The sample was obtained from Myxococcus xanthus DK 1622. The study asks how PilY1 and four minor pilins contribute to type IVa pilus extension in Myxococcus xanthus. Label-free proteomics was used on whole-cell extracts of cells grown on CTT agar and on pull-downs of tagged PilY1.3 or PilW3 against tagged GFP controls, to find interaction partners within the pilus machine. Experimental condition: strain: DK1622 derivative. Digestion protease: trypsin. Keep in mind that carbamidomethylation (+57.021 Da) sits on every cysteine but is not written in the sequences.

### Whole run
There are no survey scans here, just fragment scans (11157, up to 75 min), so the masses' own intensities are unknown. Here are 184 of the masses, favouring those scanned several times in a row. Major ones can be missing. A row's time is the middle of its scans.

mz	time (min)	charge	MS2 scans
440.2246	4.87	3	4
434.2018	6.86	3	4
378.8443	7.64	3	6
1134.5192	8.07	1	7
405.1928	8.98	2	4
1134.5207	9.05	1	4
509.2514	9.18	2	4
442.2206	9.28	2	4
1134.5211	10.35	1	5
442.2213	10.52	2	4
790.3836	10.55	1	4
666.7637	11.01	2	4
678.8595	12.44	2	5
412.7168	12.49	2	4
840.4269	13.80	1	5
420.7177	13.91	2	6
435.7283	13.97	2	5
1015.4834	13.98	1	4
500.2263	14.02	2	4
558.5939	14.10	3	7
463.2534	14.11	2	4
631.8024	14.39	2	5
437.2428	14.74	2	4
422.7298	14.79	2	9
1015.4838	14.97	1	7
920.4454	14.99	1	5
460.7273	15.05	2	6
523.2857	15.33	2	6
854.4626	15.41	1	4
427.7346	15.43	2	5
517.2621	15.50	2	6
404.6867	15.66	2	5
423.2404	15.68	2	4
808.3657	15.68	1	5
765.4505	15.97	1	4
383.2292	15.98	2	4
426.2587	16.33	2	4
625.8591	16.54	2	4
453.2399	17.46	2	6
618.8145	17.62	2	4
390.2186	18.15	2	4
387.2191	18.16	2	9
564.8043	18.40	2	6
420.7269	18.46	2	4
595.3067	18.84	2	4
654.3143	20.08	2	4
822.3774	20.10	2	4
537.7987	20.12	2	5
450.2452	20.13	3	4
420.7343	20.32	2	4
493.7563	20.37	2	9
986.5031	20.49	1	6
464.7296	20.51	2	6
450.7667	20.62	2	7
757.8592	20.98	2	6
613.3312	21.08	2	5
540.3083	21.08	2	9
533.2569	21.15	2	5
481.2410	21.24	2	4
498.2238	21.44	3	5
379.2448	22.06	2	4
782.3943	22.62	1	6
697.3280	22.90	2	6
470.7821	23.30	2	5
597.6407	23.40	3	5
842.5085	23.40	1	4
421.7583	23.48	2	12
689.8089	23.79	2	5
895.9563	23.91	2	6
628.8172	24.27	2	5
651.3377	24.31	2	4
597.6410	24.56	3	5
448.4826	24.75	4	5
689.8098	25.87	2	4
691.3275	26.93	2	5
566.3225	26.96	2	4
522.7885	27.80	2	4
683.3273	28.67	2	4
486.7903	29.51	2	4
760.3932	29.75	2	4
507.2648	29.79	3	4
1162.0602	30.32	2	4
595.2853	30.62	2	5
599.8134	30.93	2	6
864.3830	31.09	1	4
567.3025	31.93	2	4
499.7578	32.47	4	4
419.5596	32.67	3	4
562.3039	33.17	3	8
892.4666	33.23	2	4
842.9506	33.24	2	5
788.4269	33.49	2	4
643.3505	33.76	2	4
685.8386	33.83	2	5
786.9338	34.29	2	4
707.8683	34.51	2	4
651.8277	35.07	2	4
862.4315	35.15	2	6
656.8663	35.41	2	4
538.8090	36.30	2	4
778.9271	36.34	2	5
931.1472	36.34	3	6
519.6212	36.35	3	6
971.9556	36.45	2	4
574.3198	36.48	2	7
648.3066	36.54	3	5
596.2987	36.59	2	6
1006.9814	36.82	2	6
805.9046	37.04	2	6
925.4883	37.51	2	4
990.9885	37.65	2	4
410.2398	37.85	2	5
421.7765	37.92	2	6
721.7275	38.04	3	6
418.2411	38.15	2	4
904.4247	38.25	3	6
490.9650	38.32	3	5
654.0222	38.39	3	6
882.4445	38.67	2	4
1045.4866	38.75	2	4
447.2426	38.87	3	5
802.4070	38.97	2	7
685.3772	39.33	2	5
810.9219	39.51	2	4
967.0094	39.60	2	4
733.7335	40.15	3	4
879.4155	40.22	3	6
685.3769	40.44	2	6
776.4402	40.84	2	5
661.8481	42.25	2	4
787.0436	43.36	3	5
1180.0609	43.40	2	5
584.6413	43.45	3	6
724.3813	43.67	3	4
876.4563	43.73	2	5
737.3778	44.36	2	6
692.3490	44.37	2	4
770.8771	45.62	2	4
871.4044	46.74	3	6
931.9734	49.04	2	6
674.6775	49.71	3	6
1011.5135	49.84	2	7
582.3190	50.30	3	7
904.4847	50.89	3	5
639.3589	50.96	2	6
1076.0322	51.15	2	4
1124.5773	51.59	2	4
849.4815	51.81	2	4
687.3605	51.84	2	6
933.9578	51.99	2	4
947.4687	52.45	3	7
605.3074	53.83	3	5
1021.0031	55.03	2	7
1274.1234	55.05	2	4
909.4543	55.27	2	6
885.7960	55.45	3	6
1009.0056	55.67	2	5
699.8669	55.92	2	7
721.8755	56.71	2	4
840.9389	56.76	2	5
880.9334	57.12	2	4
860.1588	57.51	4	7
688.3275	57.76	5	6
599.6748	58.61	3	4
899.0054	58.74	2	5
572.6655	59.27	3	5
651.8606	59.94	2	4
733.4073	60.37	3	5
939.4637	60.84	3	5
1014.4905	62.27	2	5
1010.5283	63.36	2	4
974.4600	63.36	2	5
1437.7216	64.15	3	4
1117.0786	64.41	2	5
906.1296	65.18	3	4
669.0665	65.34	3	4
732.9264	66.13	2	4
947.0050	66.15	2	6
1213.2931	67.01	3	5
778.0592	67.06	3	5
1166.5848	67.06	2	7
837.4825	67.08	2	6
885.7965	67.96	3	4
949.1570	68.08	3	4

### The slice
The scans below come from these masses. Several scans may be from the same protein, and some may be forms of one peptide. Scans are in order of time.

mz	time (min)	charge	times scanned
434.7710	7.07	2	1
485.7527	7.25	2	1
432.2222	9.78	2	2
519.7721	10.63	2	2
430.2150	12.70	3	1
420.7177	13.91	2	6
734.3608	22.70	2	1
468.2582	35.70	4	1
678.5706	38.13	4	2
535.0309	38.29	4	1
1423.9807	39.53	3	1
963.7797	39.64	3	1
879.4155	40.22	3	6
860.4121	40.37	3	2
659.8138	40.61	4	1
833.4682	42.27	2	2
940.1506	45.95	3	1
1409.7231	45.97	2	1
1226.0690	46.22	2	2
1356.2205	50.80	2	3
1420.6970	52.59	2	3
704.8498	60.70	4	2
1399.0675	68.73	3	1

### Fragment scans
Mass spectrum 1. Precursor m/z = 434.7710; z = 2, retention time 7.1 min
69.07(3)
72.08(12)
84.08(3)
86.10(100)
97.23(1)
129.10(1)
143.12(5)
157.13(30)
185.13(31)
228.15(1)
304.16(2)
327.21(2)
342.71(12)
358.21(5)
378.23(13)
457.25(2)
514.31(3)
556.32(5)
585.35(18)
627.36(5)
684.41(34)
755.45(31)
Likeliest peptide: IAVARPGGK
Posterior probability: 0.99
Lower-ranked matches: n/a
Ions assigned:
imm(V)	72.08
imm(K-NH3)	84.08
imm(L/I)	86.10
y1-H2O	129.10
a2	157.13
b2	185.13
internal AR	228.15
internal VAR	327.21
y7++	342.71
y4	358.21
y8++	378.23
y5	514.31
y6	585.35
y7	684.41
y8	755.45

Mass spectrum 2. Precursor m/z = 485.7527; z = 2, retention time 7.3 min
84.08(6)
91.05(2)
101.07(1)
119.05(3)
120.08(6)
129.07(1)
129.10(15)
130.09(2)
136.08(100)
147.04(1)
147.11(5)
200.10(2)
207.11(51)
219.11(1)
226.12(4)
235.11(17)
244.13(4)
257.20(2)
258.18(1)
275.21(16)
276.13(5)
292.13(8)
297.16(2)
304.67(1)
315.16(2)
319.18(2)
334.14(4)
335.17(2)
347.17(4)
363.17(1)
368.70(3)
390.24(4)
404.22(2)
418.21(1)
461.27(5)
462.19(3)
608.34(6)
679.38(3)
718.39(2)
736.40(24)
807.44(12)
Likeliest peptide: YAGAFADKK
Posterior probability: 0.99
Lower-ranked matches: n/a
Ions assigned:
imm(K-NH3)	84.08
internal AG-CO	101.07
imm(F)	120.08
internal AG	129.07
y1-H2O	129.10
y1-NH3	130.09
imm(Y)	136.08
y1	147.11
internal AGA	200.10
a2	207.11
internal AF	219.11
b2	235.11
internal DK	244.13
y2-H2O	257.20
y2-NH3	258.18
y2	275.21
internal GAF	276.13
b3	292.13
y5++	304.67
internal ADK	315.16
internal FAD	334.14
a4	335.17
internal AGAF	347.17
b4	363.17
y7++	368.70
y3	390.24
y8++	404.22
y4	461.27
y5	608.34
y6	679.38
y7-H2O	718.39
y7	736.40
y8	807.44

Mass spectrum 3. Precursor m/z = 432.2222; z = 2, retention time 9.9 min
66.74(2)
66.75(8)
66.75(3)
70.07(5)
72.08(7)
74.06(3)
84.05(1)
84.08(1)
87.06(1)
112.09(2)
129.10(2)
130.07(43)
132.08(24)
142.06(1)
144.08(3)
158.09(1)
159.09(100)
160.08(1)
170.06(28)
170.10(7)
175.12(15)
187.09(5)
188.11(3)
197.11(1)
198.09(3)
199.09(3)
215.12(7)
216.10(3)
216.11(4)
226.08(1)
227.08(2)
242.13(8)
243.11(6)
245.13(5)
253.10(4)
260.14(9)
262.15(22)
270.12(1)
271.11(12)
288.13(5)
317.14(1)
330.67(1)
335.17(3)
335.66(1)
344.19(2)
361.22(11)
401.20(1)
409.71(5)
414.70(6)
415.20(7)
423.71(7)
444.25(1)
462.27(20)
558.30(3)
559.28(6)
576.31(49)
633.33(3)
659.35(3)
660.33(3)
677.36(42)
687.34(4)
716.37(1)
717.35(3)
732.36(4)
Likeliest peptide: WTNTVSR
Posterior probability: 0.99
Lower-ranked matches: n/a
Ions assigned:
imm(V)	72.08
imm(T)	74.06
imm(N)	87.06
imm(R-NH3)	112.09
y1-NH3	158.09
imm(W)	159.09
y1	175.12
internal TN-H2O	198.09
internal TN	216.10
y2-NH3	245.13
a2	260.14
y2	262.15
b2-H2O	270.12
b2	288.13
internal TNT	317.14
y6-NH3++	330.67
y3-NH3	344.19
y3	361.22
precursor-NH3++	423.71
y4-H2O	444.25
y4	462.27
y5-H2O	558.30
y5-NH3	559.28
y5	576.31
y6-H2O	659.35
y6-NH3	660.33
y6	677.36

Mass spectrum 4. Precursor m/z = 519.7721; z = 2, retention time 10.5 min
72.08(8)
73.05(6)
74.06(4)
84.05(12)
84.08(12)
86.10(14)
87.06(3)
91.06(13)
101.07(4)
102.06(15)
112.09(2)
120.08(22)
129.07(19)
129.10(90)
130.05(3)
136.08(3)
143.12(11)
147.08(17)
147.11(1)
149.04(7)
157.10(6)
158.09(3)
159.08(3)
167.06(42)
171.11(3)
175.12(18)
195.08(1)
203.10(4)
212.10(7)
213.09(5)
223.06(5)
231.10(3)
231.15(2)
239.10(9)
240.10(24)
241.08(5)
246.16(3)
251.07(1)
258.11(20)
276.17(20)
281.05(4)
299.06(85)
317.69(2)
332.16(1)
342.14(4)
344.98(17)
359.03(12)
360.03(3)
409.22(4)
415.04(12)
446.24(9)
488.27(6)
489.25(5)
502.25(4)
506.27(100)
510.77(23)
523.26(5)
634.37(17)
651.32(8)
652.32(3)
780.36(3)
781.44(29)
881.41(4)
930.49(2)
Likeliest peptide: EQFKPYAR
Posterior probability: 0.99
Lower-ranked matches: n/a
Ions assigned:
imm(E-H2O)	84.05
imm(K-NH3)	84.08
imm(Q)	101.07
a1	102.06
imm(R-NH3)	112.09
imm(F)	120.08
imm(Y)	136.08
y1-NH3	158.09
y1	175.12
b2-H2O	240.10
b2-NH3	241.08
y2	246.16
b2	258.11
y5++	317.69
internal PYA	332.16
y3	409.22
y4-NH3	489.25
y4	506.27
precursor-H2O++	510.77
y5	634.37
y6	781.44

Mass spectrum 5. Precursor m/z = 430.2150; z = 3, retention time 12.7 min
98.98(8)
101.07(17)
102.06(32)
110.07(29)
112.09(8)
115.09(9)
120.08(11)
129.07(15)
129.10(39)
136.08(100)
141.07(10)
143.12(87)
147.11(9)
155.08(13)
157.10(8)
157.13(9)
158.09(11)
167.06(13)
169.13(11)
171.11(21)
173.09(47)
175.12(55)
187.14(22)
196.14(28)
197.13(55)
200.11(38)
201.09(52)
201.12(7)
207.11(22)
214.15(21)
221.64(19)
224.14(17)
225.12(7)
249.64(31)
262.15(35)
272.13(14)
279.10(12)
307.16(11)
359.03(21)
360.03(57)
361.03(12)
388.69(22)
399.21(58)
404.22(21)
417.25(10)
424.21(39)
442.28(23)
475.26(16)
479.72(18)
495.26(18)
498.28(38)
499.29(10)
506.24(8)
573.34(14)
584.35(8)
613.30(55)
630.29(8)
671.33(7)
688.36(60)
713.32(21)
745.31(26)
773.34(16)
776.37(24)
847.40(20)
Likeliest peptide: QLAEAYDVHSR
Posterior probability: 0.99
Lower-ranked matches: n/a
Ions assigned:
a1	101.07
imm(E)	102.06
imm(H)	110.07
imm(R-NH3)	112.09
imm(Y)	136.08
y1-NH3	158.09
internal AE-CO	173.09
y1	175.12
y3++	200.11
internal AE	201.09
a2	214.15
b2-H2O	224.14
b2-NH3	225.12
y4++	249.64
y2	262.15
internal AEA	272.13
internal YD	279.10
y5++	307.16
y6++	388.69
y3	399.21
y7++	424.21
y8-H2O++	479.72
b5-H2O	495.26
y4	498.28
y5	613.30
b7-H2O	773.34
y6	776.37
y7	847.40

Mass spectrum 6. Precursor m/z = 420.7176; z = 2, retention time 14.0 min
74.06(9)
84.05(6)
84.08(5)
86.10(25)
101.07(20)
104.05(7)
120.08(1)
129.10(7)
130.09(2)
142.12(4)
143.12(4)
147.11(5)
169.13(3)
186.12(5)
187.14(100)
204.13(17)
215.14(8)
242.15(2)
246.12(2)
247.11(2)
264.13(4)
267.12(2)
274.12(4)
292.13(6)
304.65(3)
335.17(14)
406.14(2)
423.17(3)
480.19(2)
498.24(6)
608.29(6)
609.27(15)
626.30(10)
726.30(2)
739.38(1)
Likeliest peptide: TIQYMGK
Posterior probability: 0.99
Lower-ranked matches: n/a
Ions assigned:
a1	74.06
imm(Q-NH3)	84.05
imm(K-NH3)	84.08
imm(L/I)	86.10
imm(Q)	101.07
imm(M)	104.05
y1-H2O	129.10
y1-NH3	130.09
y1	147.11
y2-H2O	186.12
a2	187.14
y2	204.13
b2	215.14
internal IQ	242.15
internal QY-CO	264.13
internal QY	292.13
y3	335.17
internal QYM	423.17
internal QYMG	480.19
y4	498.24
y5-NH3	609.27
y5	626.30
y6	739.38

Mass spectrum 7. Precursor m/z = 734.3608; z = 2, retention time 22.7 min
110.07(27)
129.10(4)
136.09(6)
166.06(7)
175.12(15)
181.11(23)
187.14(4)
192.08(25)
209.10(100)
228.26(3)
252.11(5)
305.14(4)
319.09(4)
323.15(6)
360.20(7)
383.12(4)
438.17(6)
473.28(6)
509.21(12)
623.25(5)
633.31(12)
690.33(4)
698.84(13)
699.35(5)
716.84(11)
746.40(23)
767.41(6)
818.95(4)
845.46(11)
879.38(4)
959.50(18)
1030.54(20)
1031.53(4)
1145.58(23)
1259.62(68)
Likeliest peptide: AHNDANVLCLGQR
Posterior probability: 0.99
Lower-ranked matches: n/a
Ions assigned:
imm(H)	110.07
y1	175.12
a2	181.11
b2	209.10
internal HN	252.11
b3-H2O	305.14
b3	323.15
y3	360.20
b4	438.17
y4	473.28
b5	509.21
b6	623.25
y5	633.31
y12-NH3++	690.33
y12++	698.84
y6	746.40
y7	845.46
y8	959.50
y9	1030.54
y10	1145.58
y11	1259.62

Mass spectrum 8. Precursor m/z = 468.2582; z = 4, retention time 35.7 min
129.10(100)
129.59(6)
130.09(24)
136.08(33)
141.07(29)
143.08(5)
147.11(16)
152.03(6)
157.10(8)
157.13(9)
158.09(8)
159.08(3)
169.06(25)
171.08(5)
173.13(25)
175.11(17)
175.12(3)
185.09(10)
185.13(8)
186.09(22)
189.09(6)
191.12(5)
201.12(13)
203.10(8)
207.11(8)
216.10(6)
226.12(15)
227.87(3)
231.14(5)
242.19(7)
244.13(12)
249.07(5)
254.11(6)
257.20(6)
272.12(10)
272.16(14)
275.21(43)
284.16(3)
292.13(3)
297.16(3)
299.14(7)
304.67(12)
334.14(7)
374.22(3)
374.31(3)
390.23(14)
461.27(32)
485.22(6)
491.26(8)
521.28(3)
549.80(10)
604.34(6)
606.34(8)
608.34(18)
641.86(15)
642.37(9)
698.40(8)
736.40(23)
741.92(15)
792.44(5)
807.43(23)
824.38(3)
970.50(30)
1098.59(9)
Compared with scan 2, this peptide measures about 899.51 Da heavier. The peaks in common include scan 2's y1, y2, y3, y4, y5, y5++, y7 and y8.
Likeliest peptide: ANTTSLALKYAGAFADKK
Posterior probability: 0.99
Lower-ranked matches: n/a
Ions assigned:
y1-H2O	129.10
y2-NH3++	129.59
y1-NH3	130.09
imm(Y)	136.08
y1	147.11
internal LA-CO	157.13
a2	158.09
b2-NH3	169.06
internal TS-H2O	171.08
internal SL-CO	173.13
internal TT-CO	175.11
internal TT-H2O	185.09
internal LA	185.13
b2	186.09
internal TS	189.09
internal SL	201.12
internal TT	203.10
internal NT	216.10
y4++	231.14
internal LK	242.19
internal DK	244.13
y2-H2O	257.20
internal SLA	272.16
y2	275.21
internal YAG	292.13
y5++	304.67
internal FAD	334.14
y3	390.23
y4	461.27
y10++	549.80
y11++	606.34
y5	608.34
y12++	641.86
y13++	698.40
y7	736.40
y14++	741.92
y15++	792.44
y8	807.43
y9	970.50
y10	1098.59

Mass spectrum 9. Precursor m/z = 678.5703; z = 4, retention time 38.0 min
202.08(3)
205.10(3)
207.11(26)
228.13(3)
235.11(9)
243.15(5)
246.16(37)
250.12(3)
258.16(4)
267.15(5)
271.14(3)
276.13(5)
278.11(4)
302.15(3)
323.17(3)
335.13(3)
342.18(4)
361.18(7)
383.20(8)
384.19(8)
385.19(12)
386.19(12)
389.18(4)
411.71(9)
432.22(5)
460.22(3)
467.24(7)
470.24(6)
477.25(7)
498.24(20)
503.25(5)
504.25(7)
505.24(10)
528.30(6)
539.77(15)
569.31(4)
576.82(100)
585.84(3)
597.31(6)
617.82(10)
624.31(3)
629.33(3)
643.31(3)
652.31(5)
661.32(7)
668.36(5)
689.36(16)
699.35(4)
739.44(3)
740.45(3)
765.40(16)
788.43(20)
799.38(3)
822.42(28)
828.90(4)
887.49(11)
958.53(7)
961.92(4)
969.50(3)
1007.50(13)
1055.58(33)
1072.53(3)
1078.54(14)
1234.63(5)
Likeliest peptide: AYGGGVFFQEGSNYGVAGQGPAVHDAR
Posterior probability: 0.99
Lower-ranked matches: n/a
Ions assigned:
internal SN	202.08
a2	207.11
internal GVA	228.13
b2	235.11
y2	246.16
internal NY-CO	250.12
internal GGGV	271.14
internal FQ	276.13
internal NY	278.11
internal NYG	335.13
y3	361.18
y7++	383.20
y8++	411.71
y9-NH3++	467.24
a6	477.25
y4	498.24
y10++	504.25
b6	505.24
y11++	539.77
y5	597.31
y13++	617.82
a7	624.31
b7	652.31
y14++	699.35
y7	765.40
b8	799.38
y8	822.42
y10	1007.50
y11	1078.54
y13	1234.63

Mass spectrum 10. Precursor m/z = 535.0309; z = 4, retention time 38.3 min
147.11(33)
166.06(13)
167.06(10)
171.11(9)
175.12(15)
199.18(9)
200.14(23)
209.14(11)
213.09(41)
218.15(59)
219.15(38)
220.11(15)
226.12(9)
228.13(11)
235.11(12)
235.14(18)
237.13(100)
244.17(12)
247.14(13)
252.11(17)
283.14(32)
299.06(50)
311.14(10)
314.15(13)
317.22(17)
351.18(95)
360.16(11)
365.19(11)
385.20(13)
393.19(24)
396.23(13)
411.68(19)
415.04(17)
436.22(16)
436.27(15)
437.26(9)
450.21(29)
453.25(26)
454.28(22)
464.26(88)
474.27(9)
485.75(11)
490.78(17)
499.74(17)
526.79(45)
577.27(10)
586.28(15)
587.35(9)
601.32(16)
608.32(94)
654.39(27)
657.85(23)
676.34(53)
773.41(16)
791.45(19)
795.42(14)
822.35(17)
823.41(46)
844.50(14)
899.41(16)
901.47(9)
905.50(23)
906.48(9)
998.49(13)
Likeliest peptide: VHNLPDFVYFNHSIHVAK
Posterior probability: 0.99
Lower-ranked matches: n/a
Ions assigned:
y1	147.11
internal VA	171.11
y2-H2O	200.14
a2	209.14
internal PD	213.09
y2	218.15
internal FV-CO	219.15
internal NL	228.13
b2	237.13
internal FV	247.14
internal HN	252.11
internal YF-CO	283.14
internal YF	311.14
y3	317.22
b3	351.18
internal PDF	360.16
internal HNL	365.19
y7++	396.23
y4-H2O	436.27
y8++	453.25
y4	454.28
b4	464.26
y9++	526.79
y10++	608.32
y6	654.39
y11++	657.85
b6	676.34
y7	791.45
a7	795.42
b7	823.41
y8	905.50

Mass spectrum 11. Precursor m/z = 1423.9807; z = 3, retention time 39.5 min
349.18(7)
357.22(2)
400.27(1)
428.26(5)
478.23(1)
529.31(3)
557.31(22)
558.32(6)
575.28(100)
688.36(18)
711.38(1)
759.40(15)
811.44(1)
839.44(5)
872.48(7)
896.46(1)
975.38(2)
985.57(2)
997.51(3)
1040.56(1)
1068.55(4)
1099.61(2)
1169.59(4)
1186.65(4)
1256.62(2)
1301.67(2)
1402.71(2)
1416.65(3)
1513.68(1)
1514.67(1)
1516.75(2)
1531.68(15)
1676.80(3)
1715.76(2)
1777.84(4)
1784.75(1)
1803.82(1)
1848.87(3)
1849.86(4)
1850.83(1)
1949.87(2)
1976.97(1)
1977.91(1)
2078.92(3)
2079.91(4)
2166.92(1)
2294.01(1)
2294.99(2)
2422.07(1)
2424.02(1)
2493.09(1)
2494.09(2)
Likeliest peptide: RSLAEPGQGTATSCDPSSFESQQATCNTDSNLLAIPESSR
Posterior probability: 0.99
Lower-ranked matches: n/a
Ions assigned:
y3	349.18
b3	357.22
a4	400.27
b4	428.26
y4	478.23
a5	529.31
b5	557.31
y5	575.28
y6	688.36
b7	711.38
y7	759.40
a8	811.44
b8	839.44
y8	872.48
b9	896.46
y9	985.57
b10	997.51
b11	1068.55
y10	1099.61
b12	1169.59
y11	1186.65
b13	1256.62
y12	1301.67
y13	1402.71
b14	1416.65
b15-H2O	1513.68
b15-H2O M+1	1514.67
y14	1516.75
b15	1531.68
y15	1676.80
b17	1715.76
y16	1777.84
y17	1848.87
y17 M+1	1849.86
b19	1949.87
b20	2078.92
b20 M+1	2079.91
b22	2294.01
b23	2422.07
b24	2493.09
b24 M+1	2494.09

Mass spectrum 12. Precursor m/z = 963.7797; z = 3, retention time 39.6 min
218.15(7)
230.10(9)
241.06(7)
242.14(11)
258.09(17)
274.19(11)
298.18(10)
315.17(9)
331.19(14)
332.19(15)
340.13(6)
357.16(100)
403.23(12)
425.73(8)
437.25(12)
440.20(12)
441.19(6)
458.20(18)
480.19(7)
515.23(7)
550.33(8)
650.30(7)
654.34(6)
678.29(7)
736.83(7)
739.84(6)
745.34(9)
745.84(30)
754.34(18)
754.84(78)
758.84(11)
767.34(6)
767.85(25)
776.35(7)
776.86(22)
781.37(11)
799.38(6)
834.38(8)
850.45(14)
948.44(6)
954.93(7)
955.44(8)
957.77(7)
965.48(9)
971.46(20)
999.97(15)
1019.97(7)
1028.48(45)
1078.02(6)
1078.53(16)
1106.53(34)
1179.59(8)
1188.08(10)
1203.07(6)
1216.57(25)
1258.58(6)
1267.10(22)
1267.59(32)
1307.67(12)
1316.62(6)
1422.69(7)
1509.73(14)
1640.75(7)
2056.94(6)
Likeliest peptide: CPVTGYGVGGPGFMSDQTLDRYQANAK
Posterior probability: 0.99
Lower-ranked matches: n/a
Ions assigned:
y2	218.15
a2	230.10
b2	258.09
internal PVT	298.18
y3-NH3	315.17
y3	332.19
b3	357.16
y4	403.23
y7++	425.73
b4-H2O	440.20
b4	458.20
b5	515.23
a6	650.30
y11++	654.34
b6	678.29
b8	834.38
y7	850.45
b10	948.44
precursor-H2O+++	957.77
y8	965.48
y17++	971.46
y18++	999.97
y19-NH3++	1019.97
y19++	1028.48
y20++	1078.02
y21++	1106.53
y10	1179.59
y22++	1188.08
y23++	1216.57
y24-NH3++	1258.58
y24++	1267.10
y11	1307.67
y25++	1316.62
y12	1422.69
y13	1509.73
y14	1640.75

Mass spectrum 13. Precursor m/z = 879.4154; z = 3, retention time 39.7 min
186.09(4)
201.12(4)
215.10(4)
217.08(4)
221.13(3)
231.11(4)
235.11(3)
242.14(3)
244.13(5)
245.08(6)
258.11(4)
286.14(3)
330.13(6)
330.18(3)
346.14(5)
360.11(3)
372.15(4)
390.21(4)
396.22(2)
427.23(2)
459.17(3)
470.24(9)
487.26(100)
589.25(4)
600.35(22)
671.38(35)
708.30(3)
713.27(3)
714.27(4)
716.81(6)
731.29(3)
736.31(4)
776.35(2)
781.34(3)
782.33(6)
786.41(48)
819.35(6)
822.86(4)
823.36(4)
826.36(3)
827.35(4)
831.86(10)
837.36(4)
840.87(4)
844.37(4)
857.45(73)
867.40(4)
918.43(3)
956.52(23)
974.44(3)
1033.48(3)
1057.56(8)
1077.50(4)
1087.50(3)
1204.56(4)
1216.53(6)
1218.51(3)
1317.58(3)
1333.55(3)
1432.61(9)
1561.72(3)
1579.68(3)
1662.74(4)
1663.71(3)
Likeliest peptide: VDDEGNTIKDETDFTVADAIPGSAR
Posterior probability: 0.99
Lower-ranked matches: n/a
Ions assigned:
internal TV	201.12
b2	215.10
internal TD	217.08
y5++	244.13
internal DE	245.08
internal ADA	258.11
internal VAD	286.14
b3	330.13
internal DDE	360.11
y4	390.21
b4	459.17
y5-NH3	470.24
y5	487.26
y6	600.35
y7	671.38
b7-H2O	713.27
b13++	716.81
b7	731.29
b14-H2O++	781.34
y8	786.41
b8-H2O	826.36
b15-H2O++	831.86
b15++	840.87
b8	844.37
y9	857.45
y10	956.52
y11	1057.56
b10	1087.50
b11	1216.53
b12	1317.58
b13	1432.61
b14	1579.68
b15-NH3	1663.71

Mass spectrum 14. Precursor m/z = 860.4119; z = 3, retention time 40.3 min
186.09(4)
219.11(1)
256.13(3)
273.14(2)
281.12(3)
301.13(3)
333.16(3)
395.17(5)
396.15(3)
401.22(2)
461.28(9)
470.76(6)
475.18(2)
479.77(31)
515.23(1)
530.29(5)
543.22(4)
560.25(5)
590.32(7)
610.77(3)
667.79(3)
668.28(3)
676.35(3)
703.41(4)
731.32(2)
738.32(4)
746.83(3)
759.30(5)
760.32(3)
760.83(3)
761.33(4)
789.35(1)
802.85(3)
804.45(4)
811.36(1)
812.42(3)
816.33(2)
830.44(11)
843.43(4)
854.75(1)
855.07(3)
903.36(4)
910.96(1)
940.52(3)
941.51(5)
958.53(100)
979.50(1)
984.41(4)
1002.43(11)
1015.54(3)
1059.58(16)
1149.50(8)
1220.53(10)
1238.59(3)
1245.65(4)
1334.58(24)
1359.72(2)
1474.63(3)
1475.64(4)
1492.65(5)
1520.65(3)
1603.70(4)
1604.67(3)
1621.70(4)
Likeliest peptide: SGSNEFHGSVFANWTPGTLEGTRK
Posterior probability: 0.99
Lower-ranked matches: n/a
Ions assigned:
internal AN	186.09
internal FA	219.11
internal TPG	256.13
internal NW-CO	273.14
internal NW	301.13
internal FAN	333.16
y4	461.28
y9-H2O++	470.76
b5	475.18
y9++	479.77
y10++	530.29
y5	590.32
b12++	610.77
b13++	667.79
y6	703.41
b7	759.30
b14++	760.83
b14++ M+1	761.33
b15-NH3++	802.85
y7	804.45
b15++	811.36
b8	816.33
y15-NH3++	830.44
precursor-NH3+++	854.75
b9	903.36
y17++	910.96
y9-H2O	940.52
y9-NH3	941.51
y9	958.53
y18++	979.50
b10-H2O	984.41
b10	1002.43
y10	1059.58
b11	1149.50
b12	1220.53
y11	1245.65
b13	1334.58
y12	1359.72
a14	1492.65
b14	1520.65
b15-H2O	1603.70
b15-NH3	1604.67
b15	1621.70

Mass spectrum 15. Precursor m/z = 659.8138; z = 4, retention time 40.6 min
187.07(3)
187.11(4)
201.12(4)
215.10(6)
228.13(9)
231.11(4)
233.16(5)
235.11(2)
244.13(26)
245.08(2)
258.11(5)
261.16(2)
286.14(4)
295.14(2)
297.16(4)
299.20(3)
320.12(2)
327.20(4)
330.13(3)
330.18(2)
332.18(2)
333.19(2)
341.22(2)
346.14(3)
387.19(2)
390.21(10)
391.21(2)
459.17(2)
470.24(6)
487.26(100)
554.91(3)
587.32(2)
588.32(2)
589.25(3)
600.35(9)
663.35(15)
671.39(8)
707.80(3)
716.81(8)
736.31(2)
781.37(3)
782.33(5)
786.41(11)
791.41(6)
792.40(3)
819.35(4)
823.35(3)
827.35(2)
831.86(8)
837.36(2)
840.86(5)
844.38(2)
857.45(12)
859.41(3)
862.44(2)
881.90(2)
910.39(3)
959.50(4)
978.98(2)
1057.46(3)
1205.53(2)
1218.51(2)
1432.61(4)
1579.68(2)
Same neutral mass as scan 13, at another charge. Shared peaks include that scan's b15++, y4, y5, y5++, y6, y7, y8 and y9.
Likeliest peptide: VDDEGNTIKDETDFTVADAIPGSAR
Posterior probability: 0.99
Lower-ranked matches: n/a
Ions assigned:
internal EG	187.07
a2	187.11
internal TV	201.12
b2	215.10
y5++	244.13
internal DE	245.08
internal ADA	258.11
internal VAD	286.14
b3	330.13
y3	333.19
internal TVAD	387.19
y4	390.21
b4	459.17
y5-NH3	470.24
y5	487.26
y6	600.35
y7	671.39
b13-H2O++	707.80
b13++	716.81
y8	786.41
b15-H2O++	831.86
b15++	840.86
y9	857.45
b13	1432.61
b14	1579.68

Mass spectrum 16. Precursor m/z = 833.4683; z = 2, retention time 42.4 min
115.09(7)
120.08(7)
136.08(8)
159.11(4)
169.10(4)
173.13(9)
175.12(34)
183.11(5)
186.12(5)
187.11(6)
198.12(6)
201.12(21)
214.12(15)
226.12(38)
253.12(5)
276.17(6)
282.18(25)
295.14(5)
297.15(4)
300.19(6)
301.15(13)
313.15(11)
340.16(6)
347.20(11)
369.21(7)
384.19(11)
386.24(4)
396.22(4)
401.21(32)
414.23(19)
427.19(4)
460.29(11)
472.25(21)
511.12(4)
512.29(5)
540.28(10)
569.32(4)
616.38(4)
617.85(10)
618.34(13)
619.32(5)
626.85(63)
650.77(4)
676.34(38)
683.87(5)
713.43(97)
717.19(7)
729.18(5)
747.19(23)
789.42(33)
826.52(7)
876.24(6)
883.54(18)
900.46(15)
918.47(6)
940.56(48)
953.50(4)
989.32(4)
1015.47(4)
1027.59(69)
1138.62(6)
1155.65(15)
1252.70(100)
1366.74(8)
Likeliest peptide: LSVNPQSGGLPGVLATR
Posterior probability: 0.99
Lower-ranked matches: n/a
Ions assigned:
internal SV-CO	159.11
internal SV-H2O	169.10
a2	173.13
y1	175.12
b2-H2O	183.11
internal VN-CO	186.12
internal SV	187.11
internal PQ-CO	198.12
b2	201.12
internal VN	214.12
internal PQ	226.12
y2	276.17
b3-H2O	282.18
internal PQS-H2O	295.14
b3	300.19
internal SVN	301.15
internal PQS	313.15
internal NPQ	340.16
y3	347.20
a4	386.24
b4-H2O	396.22
b4	414.23
internal NPQS	427.19
y4	460.29
internal PQSGGL	540.28
y12-H2O++	569.32
y6	616.38
y13-H2O++	617.85
y13-NH3++	618.34
y13++	626.85
y14++	683.87
y7	713.43
y8	826.52
y9	883.54
y10	940.56
b10	953.50
y11	1027.59
y12-NH3	1138.62
y12	1155.65
y13	1252.70
y14	1366.74

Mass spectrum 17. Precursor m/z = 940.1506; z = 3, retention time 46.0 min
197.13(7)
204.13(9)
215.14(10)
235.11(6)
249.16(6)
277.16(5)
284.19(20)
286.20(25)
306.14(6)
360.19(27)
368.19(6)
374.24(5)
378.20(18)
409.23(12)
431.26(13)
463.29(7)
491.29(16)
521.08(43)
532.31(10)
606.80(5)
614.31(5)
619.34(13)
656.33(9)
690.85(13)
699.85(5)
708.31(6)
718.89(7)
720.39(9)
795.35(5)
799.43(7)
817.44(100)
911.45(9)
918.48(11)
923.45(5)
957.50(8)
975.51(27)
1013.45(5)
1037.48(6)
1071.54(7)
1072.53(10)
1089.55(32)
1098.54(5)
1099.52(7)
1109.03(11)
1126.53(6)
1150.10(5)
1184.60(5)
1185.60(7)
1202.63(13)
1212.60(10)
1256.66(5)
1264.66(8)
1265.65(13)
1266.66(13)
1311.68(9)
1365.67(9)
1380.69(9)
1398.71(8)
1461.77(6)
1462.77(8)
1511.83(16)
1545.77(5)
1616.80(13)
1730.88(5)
Likeliest peptide: LTYLINQDHNVSFALNGTPTSTGGLGK
Posterior probability: 0.99
Lower-ranked matches: n/a
Ions assigned:
b2-H2O	197.13
y2	204.13
b2	215.14
internal SF	235.11
internal YL-CO	249.16
internal YL	277.16
internal SFA	306.14
b3-H2O	360.19
y4	374.24
b3	378.20
y9++	409.23
y5	431.26
a4	463.29
b4	491.29
y6	532.31
b10++	606.80
y7	619.34
b11++	656.33
b12-H2O++	690.85
b12++	699.85
y8	720.39
y9-H2O	799.43
y9	817.44
y10	918.48
y11-H2O	957.50
y11	975.51
y12-H2O	1071.54
y12-NH3	1072.53
y12	1089.55
b9	1098.54
y22-NH3++	1099.52
a10	1184.60
y13-NH3	1185.60
y13	1202.63
b10	1212.60
y14-NH3	1256.66
b11	1311.68
b12-H2O	1380.69
b12	1398.71
b13	1545.77
b14	1616.80

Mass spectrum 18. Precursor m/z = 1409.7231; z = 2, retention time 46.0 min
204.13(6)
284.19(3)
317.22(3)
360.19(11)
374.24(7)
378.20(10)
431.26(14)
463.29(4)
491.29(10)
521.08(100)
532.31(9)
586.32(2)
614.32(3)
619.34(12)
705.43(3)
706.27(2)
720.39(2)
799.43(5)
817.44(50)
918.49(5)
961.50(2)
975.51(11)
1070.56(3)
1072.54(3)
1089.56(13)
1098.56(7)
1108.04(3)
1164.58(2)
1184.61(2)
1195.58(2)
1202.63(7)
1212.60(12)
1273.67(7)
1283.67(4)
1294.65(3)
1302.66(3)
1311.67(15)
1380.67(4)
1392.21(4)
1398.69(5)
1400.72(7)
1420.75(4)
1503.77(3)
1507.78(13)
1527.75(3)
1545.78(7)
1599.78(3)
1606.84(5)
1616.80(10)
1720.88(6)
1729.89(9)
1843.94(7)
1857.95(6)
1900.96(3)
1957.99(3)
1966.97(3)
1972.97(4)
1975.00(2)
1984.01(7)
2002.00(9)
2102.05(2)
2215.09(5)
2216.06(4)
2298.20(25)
Same neutral mass as scan 17, at another charge and at about the same time. Shared peaks include scan 17's y6, y7, y8, y9, y10, y11, y12 and y13.
Likeliest peptide: LTYLINQDHNVSFALNGTPTSTGGLGK
Posterior probability: 0.99
Lower-ranked matches: n/a
Ions assigned:
y2	204.13
y3	317.22
b3-H2O	360.19
y4	374.24
b3	378.20
y5	431.26
a4	463.29
b4	491.29
y6	532.31
y7	619.34
y8	720.39
y9-H2O	799.43
y9	817.44
y10	918.49
b8	961.50
y11	975.51
a9	1070.56
y12	1089.56
b9	1098.56
y22++	1108.04
y23++	1164.58
a10	1184.61
b10-NH3	1195.58
y13	1202.63
b10	1212.60
y14	1273.67
a11	1283.67
b11-NH3	1294.65
y25++	1302.66
b11	1311.67
precursor-H2O++	1400.72
y15	1420.75
y16	1507.78
b13-H2O	1527.75
b13	1545.78
b14-NH3	1599.78
y17	1606.84
b14	1616.80
y18	1720.88
b15	1729.89
b16	1843.94
y19	1857.95
b17	1900.96
y20	1972.97
b18-H2O	1984.01
b18	2002.00
y22	2215.09

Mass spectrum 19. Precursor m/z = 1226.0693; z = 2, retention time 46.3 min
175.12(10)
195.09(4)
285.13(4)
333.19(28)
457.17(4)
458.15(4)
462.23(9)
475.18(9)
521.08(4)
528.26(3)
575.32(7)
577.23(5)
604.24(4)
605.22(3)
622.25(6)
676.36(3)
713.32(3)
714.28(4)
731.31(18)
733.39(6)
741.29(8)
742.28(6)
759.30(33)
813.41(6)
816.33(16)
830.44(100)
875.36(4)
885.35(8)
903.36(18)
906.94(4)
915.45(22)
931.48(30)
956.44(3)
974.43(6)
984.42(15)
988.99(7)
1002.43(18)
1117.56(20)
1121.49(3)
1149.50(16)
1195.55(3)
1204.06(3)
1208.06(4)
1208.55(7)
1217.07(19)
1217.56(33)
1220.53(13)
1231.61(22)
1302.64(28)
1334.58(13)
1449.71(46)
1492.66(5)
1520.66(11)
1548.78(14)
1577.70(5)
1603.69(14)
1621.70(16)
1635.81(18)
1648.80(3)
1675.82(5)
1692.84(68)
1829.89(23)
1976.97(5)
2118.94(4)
Compared with scan 14, the neutral mass is about 128.09 Da lighter. Recurring here: scan 14's b8, b9, b10, b11, b12, b13, b14 and b15. Shifted by that mass: scan 14's y4 to 333.19 (y3 here), y5 to 462.23 (y4 here), y6 to 575.32 (y5 here), y7 to 676.36 (y6 here), y9 to 830.44 (y8 here).
Likeliest peptide: SGSNEFHGSVFANWTPGTLEGTR
Posterior probability: 0.99
Lower-ranked matches: n/a
Ions assigned:
y1	175.12
internal HG	195.09
internal FH	285.13
y3	333.19
b5-H2O	457.17
b5-NH3	458.15
y4	462.23
b5	475.18
y5	575.32
b6-H2O	604.24
b6-NH3	605.22
b6	622.25
y6	676.36
a7	731.31
y7	733.39
b7-H2O	741.29
b7-NH3	742.28
b7	759.30
y8-NH3	813.41
b8	816.33
y8	830.44
a9	875.36
b9-H2O	885.35
b9	903.36
y17-NH3++	906.94
y17++	915.45
y9	931.48
a10	974.43
b10-H2O	984.42
y18++	988.99
b10	1002.43
y10	1117.56
a11	1121.49
b11	1149.50
precursor-H2O++	1217.07
precursor-NH3++	1217.56
b12	1220.53
y11	1231.61
y12	1302.64
b13	1334.58
y13	1449.71
a14	1492.66
b14	1520.66
y14	1548.78
b15-H2O	1603.69
b15	1621.70
y15	1635.81
y16-NH3	1675.82
y16	1692.84
y17	1829.89
y18	1976.97
b20	2118.94

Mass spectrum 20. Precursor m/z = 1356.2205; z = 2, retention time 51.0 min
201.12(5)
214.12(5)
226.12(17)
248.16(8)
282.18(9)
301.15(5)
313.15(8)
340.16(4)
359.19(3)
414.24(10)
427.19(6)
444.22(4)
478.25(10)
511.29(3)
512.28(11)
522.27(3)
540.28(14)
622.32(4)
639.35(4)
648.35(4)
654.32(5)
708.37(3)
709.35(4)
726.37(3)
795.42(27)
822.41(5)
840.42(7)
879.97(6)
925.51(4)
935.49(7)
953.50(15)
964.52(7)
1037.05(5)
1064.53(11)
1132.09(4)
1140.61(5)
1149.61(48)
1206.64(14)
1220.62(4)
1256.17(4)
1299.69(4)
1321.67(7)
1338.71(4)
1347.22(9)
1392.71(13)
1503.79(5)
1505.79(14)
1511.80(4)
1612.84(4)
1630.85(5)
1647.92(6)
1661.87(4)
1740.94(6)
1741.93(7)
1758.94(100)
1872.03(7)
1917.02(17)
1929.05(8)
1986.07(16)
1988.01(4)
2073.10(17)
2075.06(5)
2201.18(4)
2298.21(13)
Compared with scan 16, the neutral mass is about 1045.50 Da heavier. Recurring here: scan 16's b2, b4 and b10. Shifted by that mass: that scan's y1 to 1220.62 (y11 here), y2 to 1321.67 (y12 here), y3 to 1392.71 (y13 here), y4 to 1505.79 (y14 here), y6 to 1661.87 (y16 here).
Likeliest peptide: LSVNPQSGGLPGVLATRPGDFGLTETK
Posterior probability: 0.99
Lower-ranked matches: n/a
Ions assigned:
b2	201.12
internal VN	214.12
internal PQ	226.12
y2	248.16
b3-H2O	282.18
internal SVN	301.15
internal PQS	313.15
internal NPQ	340.16
y3-H2O	359.19
b4	414.24
internal NPQS	427.19
y4	478.25
b5	511.29
internal PQSGGL	540.28
b6-NH3	622.32
b6	639.35
y6	648.35
b7-H2O	708.37
b7-NH3	709.35
b7	726.37
y7	795.42
b9-H2O	822.41
b9	840.42
y17++	879.97
a10	925.51
b10-H2O	935.49
b10	953.50
y21++	1037.05
y10	1064.53
y23-H2O++	1140.61
y23++	1149.61
b13	1206.64
y11	1220.62
y25++	1256.17
y26++	1299.69
y12	1321.67
precursor-H2O++	1347.22
y13	1392.71
y14	1505.79
b17	1647.92
y16	1661.87
y17-H2O	1740.94
y17-NH3	1741.93
y17	1758.94
y18	1872.03
b20	1917.02
y19	1929.05
y20	1986.07
y21	2073.10
y22	2201.18
y23	2298.21

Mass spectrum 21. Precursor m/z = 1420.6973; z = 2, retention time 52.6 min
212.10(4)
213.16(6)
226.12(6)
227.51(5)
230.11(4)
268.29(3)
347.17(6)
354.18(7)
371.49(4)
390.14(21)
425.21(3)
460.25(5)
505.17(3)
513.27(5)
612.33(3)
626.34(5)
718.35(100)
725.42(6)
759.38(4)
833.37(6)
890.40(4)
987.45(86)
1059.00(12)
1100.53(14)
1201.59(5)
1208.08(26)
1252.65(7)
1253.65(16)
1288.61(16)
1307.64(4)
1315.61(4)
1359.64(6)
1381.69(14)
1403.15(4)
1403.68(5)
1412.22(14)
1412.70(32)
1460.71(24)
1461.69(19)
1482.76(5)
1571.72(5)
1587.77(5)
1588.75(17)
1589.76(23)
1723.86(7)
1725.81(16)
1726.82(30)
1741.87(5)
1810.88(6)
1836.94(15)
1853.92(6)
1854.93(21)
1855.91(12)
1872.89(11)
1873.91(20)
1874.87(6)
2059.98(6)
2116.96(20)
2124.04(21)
Likeliest peptide: VLVDANLGWFHQTASTLPGDGSNLGDR
Posterior probability: 0.99
Lower-ranked matches: n/a
Ions assigned:
internal QT-H2O	212.10
b2	213.16
internal QT	230.11
y3	347.17
y4	460.25
b6	612.33
y7	718.35
b7	725.42
y8	833.37
y9	890.40
y10	987.45
y11	1100.53
y12	1201.59
b11	1252.65
y13	1288.61
y14	1359.64
y15	1460.71
y16-NH3	1571.72
y16	1588.75
y16 M+1	1589.76
b16-NH3	1723.86
y17	1725.81
y17 M+1	1726.82
b17-NH3	1836.94
y18	1872.89
y18 M+1	1873.91

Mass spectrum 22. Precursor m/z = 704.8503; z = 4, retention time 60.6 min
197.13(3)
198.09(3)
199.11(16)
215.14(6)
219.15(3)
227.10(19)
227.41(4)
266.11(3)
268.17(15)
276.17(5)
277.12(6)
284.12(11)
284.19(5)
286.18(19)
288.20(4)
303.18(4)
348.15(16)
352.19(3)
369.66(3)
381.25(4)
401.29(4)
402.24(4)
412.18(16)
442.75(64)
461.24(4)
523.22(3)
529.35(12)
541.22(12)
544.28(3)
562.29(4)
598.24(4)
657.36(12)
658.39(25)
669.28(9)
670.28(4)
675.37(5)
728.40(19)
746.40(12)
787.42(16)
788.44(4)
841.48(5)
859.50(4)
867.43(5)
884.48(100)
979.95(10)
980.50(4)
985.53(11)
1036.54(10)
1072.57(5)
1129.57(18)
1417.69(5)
Likeliest peptide: ALTLFEALPEGQEGACGSTPEEQLLR
Posterior probability: 0.99
Lower-ranked matches: n/a
Ions assigned:
internal LT-H2O	197.13
internal TP	199.11
internal LT	215.14
internal PE	227.10
internal PEG-H2O	266.11
b3-H2O	268.17
internal FE	277.12
internal PEG	284.12
b3	286.18
y2	288.20
internal FEA	348.15
b4-H2O	381.25
y3	401.29
internal PEGQ	412.18
y7++	442.75
internal LFEA	461.24
y4	529.35
internal PEGQE	541.22
internal PEGQEG	598.24
b6-H2O	657.36
y5	658.39
b6	675.37
b7-H2O	728.40
b7	746.40
y6	787.42
b8-H2O	841.48
b8	859.50
y7	884.48
y8	985.53
y9	1072.57
y10	1129.57
y13	1417.69

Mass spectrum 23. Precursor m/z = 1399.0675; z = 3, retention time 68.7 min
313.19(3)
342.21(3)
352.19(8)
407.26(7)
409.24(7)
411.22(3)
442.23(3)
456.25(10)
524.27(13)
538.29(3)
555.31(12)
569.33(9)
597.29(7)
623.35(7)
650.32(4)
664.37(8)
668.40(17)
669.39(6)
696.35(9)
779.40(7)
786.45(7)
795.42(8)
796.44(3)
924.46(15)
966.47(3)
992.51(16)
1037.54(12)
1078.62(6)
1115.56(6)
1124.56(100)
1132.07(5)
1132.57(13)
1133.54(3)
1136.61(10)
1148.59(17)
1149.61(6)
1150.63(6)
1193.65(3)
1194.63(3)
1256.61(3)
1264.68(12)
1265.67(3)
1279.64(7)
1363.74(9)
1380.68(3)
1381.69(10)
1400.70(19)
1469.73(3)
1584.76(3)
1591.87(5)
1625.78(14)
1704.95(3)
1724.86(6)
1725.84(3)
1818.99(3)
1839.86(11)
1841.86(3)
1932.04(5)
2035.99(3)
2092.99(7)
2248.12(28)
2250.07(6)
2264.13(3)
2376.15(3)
Likeliest peptide: VNVELLPEALGEVVEIVGAP(ox)PTIDVGSTTMGVNVDQEFIK
Posterior probability: 0.50
Lower-ranked matches: VNVELLPEALGEVVEIVGAPP(ox)TIDVGSTTMGVNVDQEFIK, 0.50
Too few site-determining ions to place the modification firmly.
Ions assigned under the best match:
b3	313.19
internal VEL	342.21
y3	407.26
internal LPEA	411.22
b4	442.23
internal NVEL	456.25
b5-NH3	538.29
b5	555.31
internal PEALGE	597.29
y5	664.37
b6	668.40
y6	779.40
y8	992.51
b10	1078.62
y21++	1132.57
y10	1148.59
b12	1264.68
y11	1279.64
b13	1363.74
y12	1380.68
b15	1591.87
y15	1625.78
b16	1704.95
y16	1724.86
y17	1839.86
b19	1932.04
y19-H2O	2035.99
y21	2264.13

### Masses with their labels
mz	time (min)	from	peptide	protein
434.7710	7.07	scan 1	IAVARPGGK	oar
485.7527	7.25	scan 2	YAGAFADKK	oar
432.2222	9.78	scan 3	WTNTVSR	Cytochrome c (Q1CZG0)
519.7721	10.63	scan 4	EQFKPYAR	oar
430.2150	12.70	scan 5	QLAEAYDVHSR	Cytochrome c (Q1CZG0)
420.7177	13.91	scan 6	TIQYMGK	oar
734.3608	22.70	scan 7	AHNDANVLCLGQR	rpiB
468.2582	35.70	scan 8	ANTTSLALKYAGAFADKK	oar
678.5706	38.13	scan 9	AYGGGVFFQEGSNYGVAGQGPAVHDAR	oar
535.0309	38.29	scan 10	VHNLPDFVYFNHSIHVAK	Cytochrome c (Q1CZG0)
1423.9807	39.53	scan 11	RSLAEPGQGTATSCDPSSFESQQATCNTDSNLLAIPESSR	oar
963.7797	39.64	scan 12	CPVTGYGVGGPGFMSDQTLDRYQANAK	a variant or close relative of oar
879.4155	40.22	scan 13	VDDEGNTIKDETDFTVADAIPGSAR	oar
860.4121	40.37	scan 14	SGSNEFHGSVFANWTPGTLEGTRK	oar
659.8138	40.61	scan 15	VDDEGNTIKDETDFTVADAIPGSAR	oar
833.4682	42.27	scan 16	LSVNPQSGGLPGVLATR	oar
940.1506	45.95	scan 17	LTYLINQDHNVSFALNGTPTSTGGLGK	oar
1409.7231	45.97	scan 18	LTYLINQDHNVSFALNGTPTSTGGLGK	oar
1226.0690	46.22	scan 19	SGSNEFHGSVFANWTPGTLEGTR	oar
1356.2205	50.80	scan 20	LSVNPQSGGLPGVLATRPGDFGLTETK	oar
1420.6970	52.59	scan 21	VLVDANLGWFHQTASTLPGDGSNLGDR	oar
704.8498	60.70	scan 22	ALTLFEALPEGQEGACGSTPEEQLLR	a variant or close relative of oar
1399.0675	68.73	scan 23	VNVELLPEALGEVVEIVGAP(ox)PTIDVGSTTMGVNVDQEFIK (site uncertain)	oar

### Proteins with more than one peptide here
- Scans 1, 2, 4, 6, 8, 9, 11, 12, 13, 14, 15, 16, 17, 18, 19, 20, 21, 22 and 23: 17 peptides of TonB-dependent transporter Oar (oar, P38370) or of its close relatives.
- Scans 3, 5 and 10: 3 peptides of Cytochrome c (MXAN_6078, Q1CZG0). These scans cover residues 9-15, 120-137 and 202-212 of its 220 residues.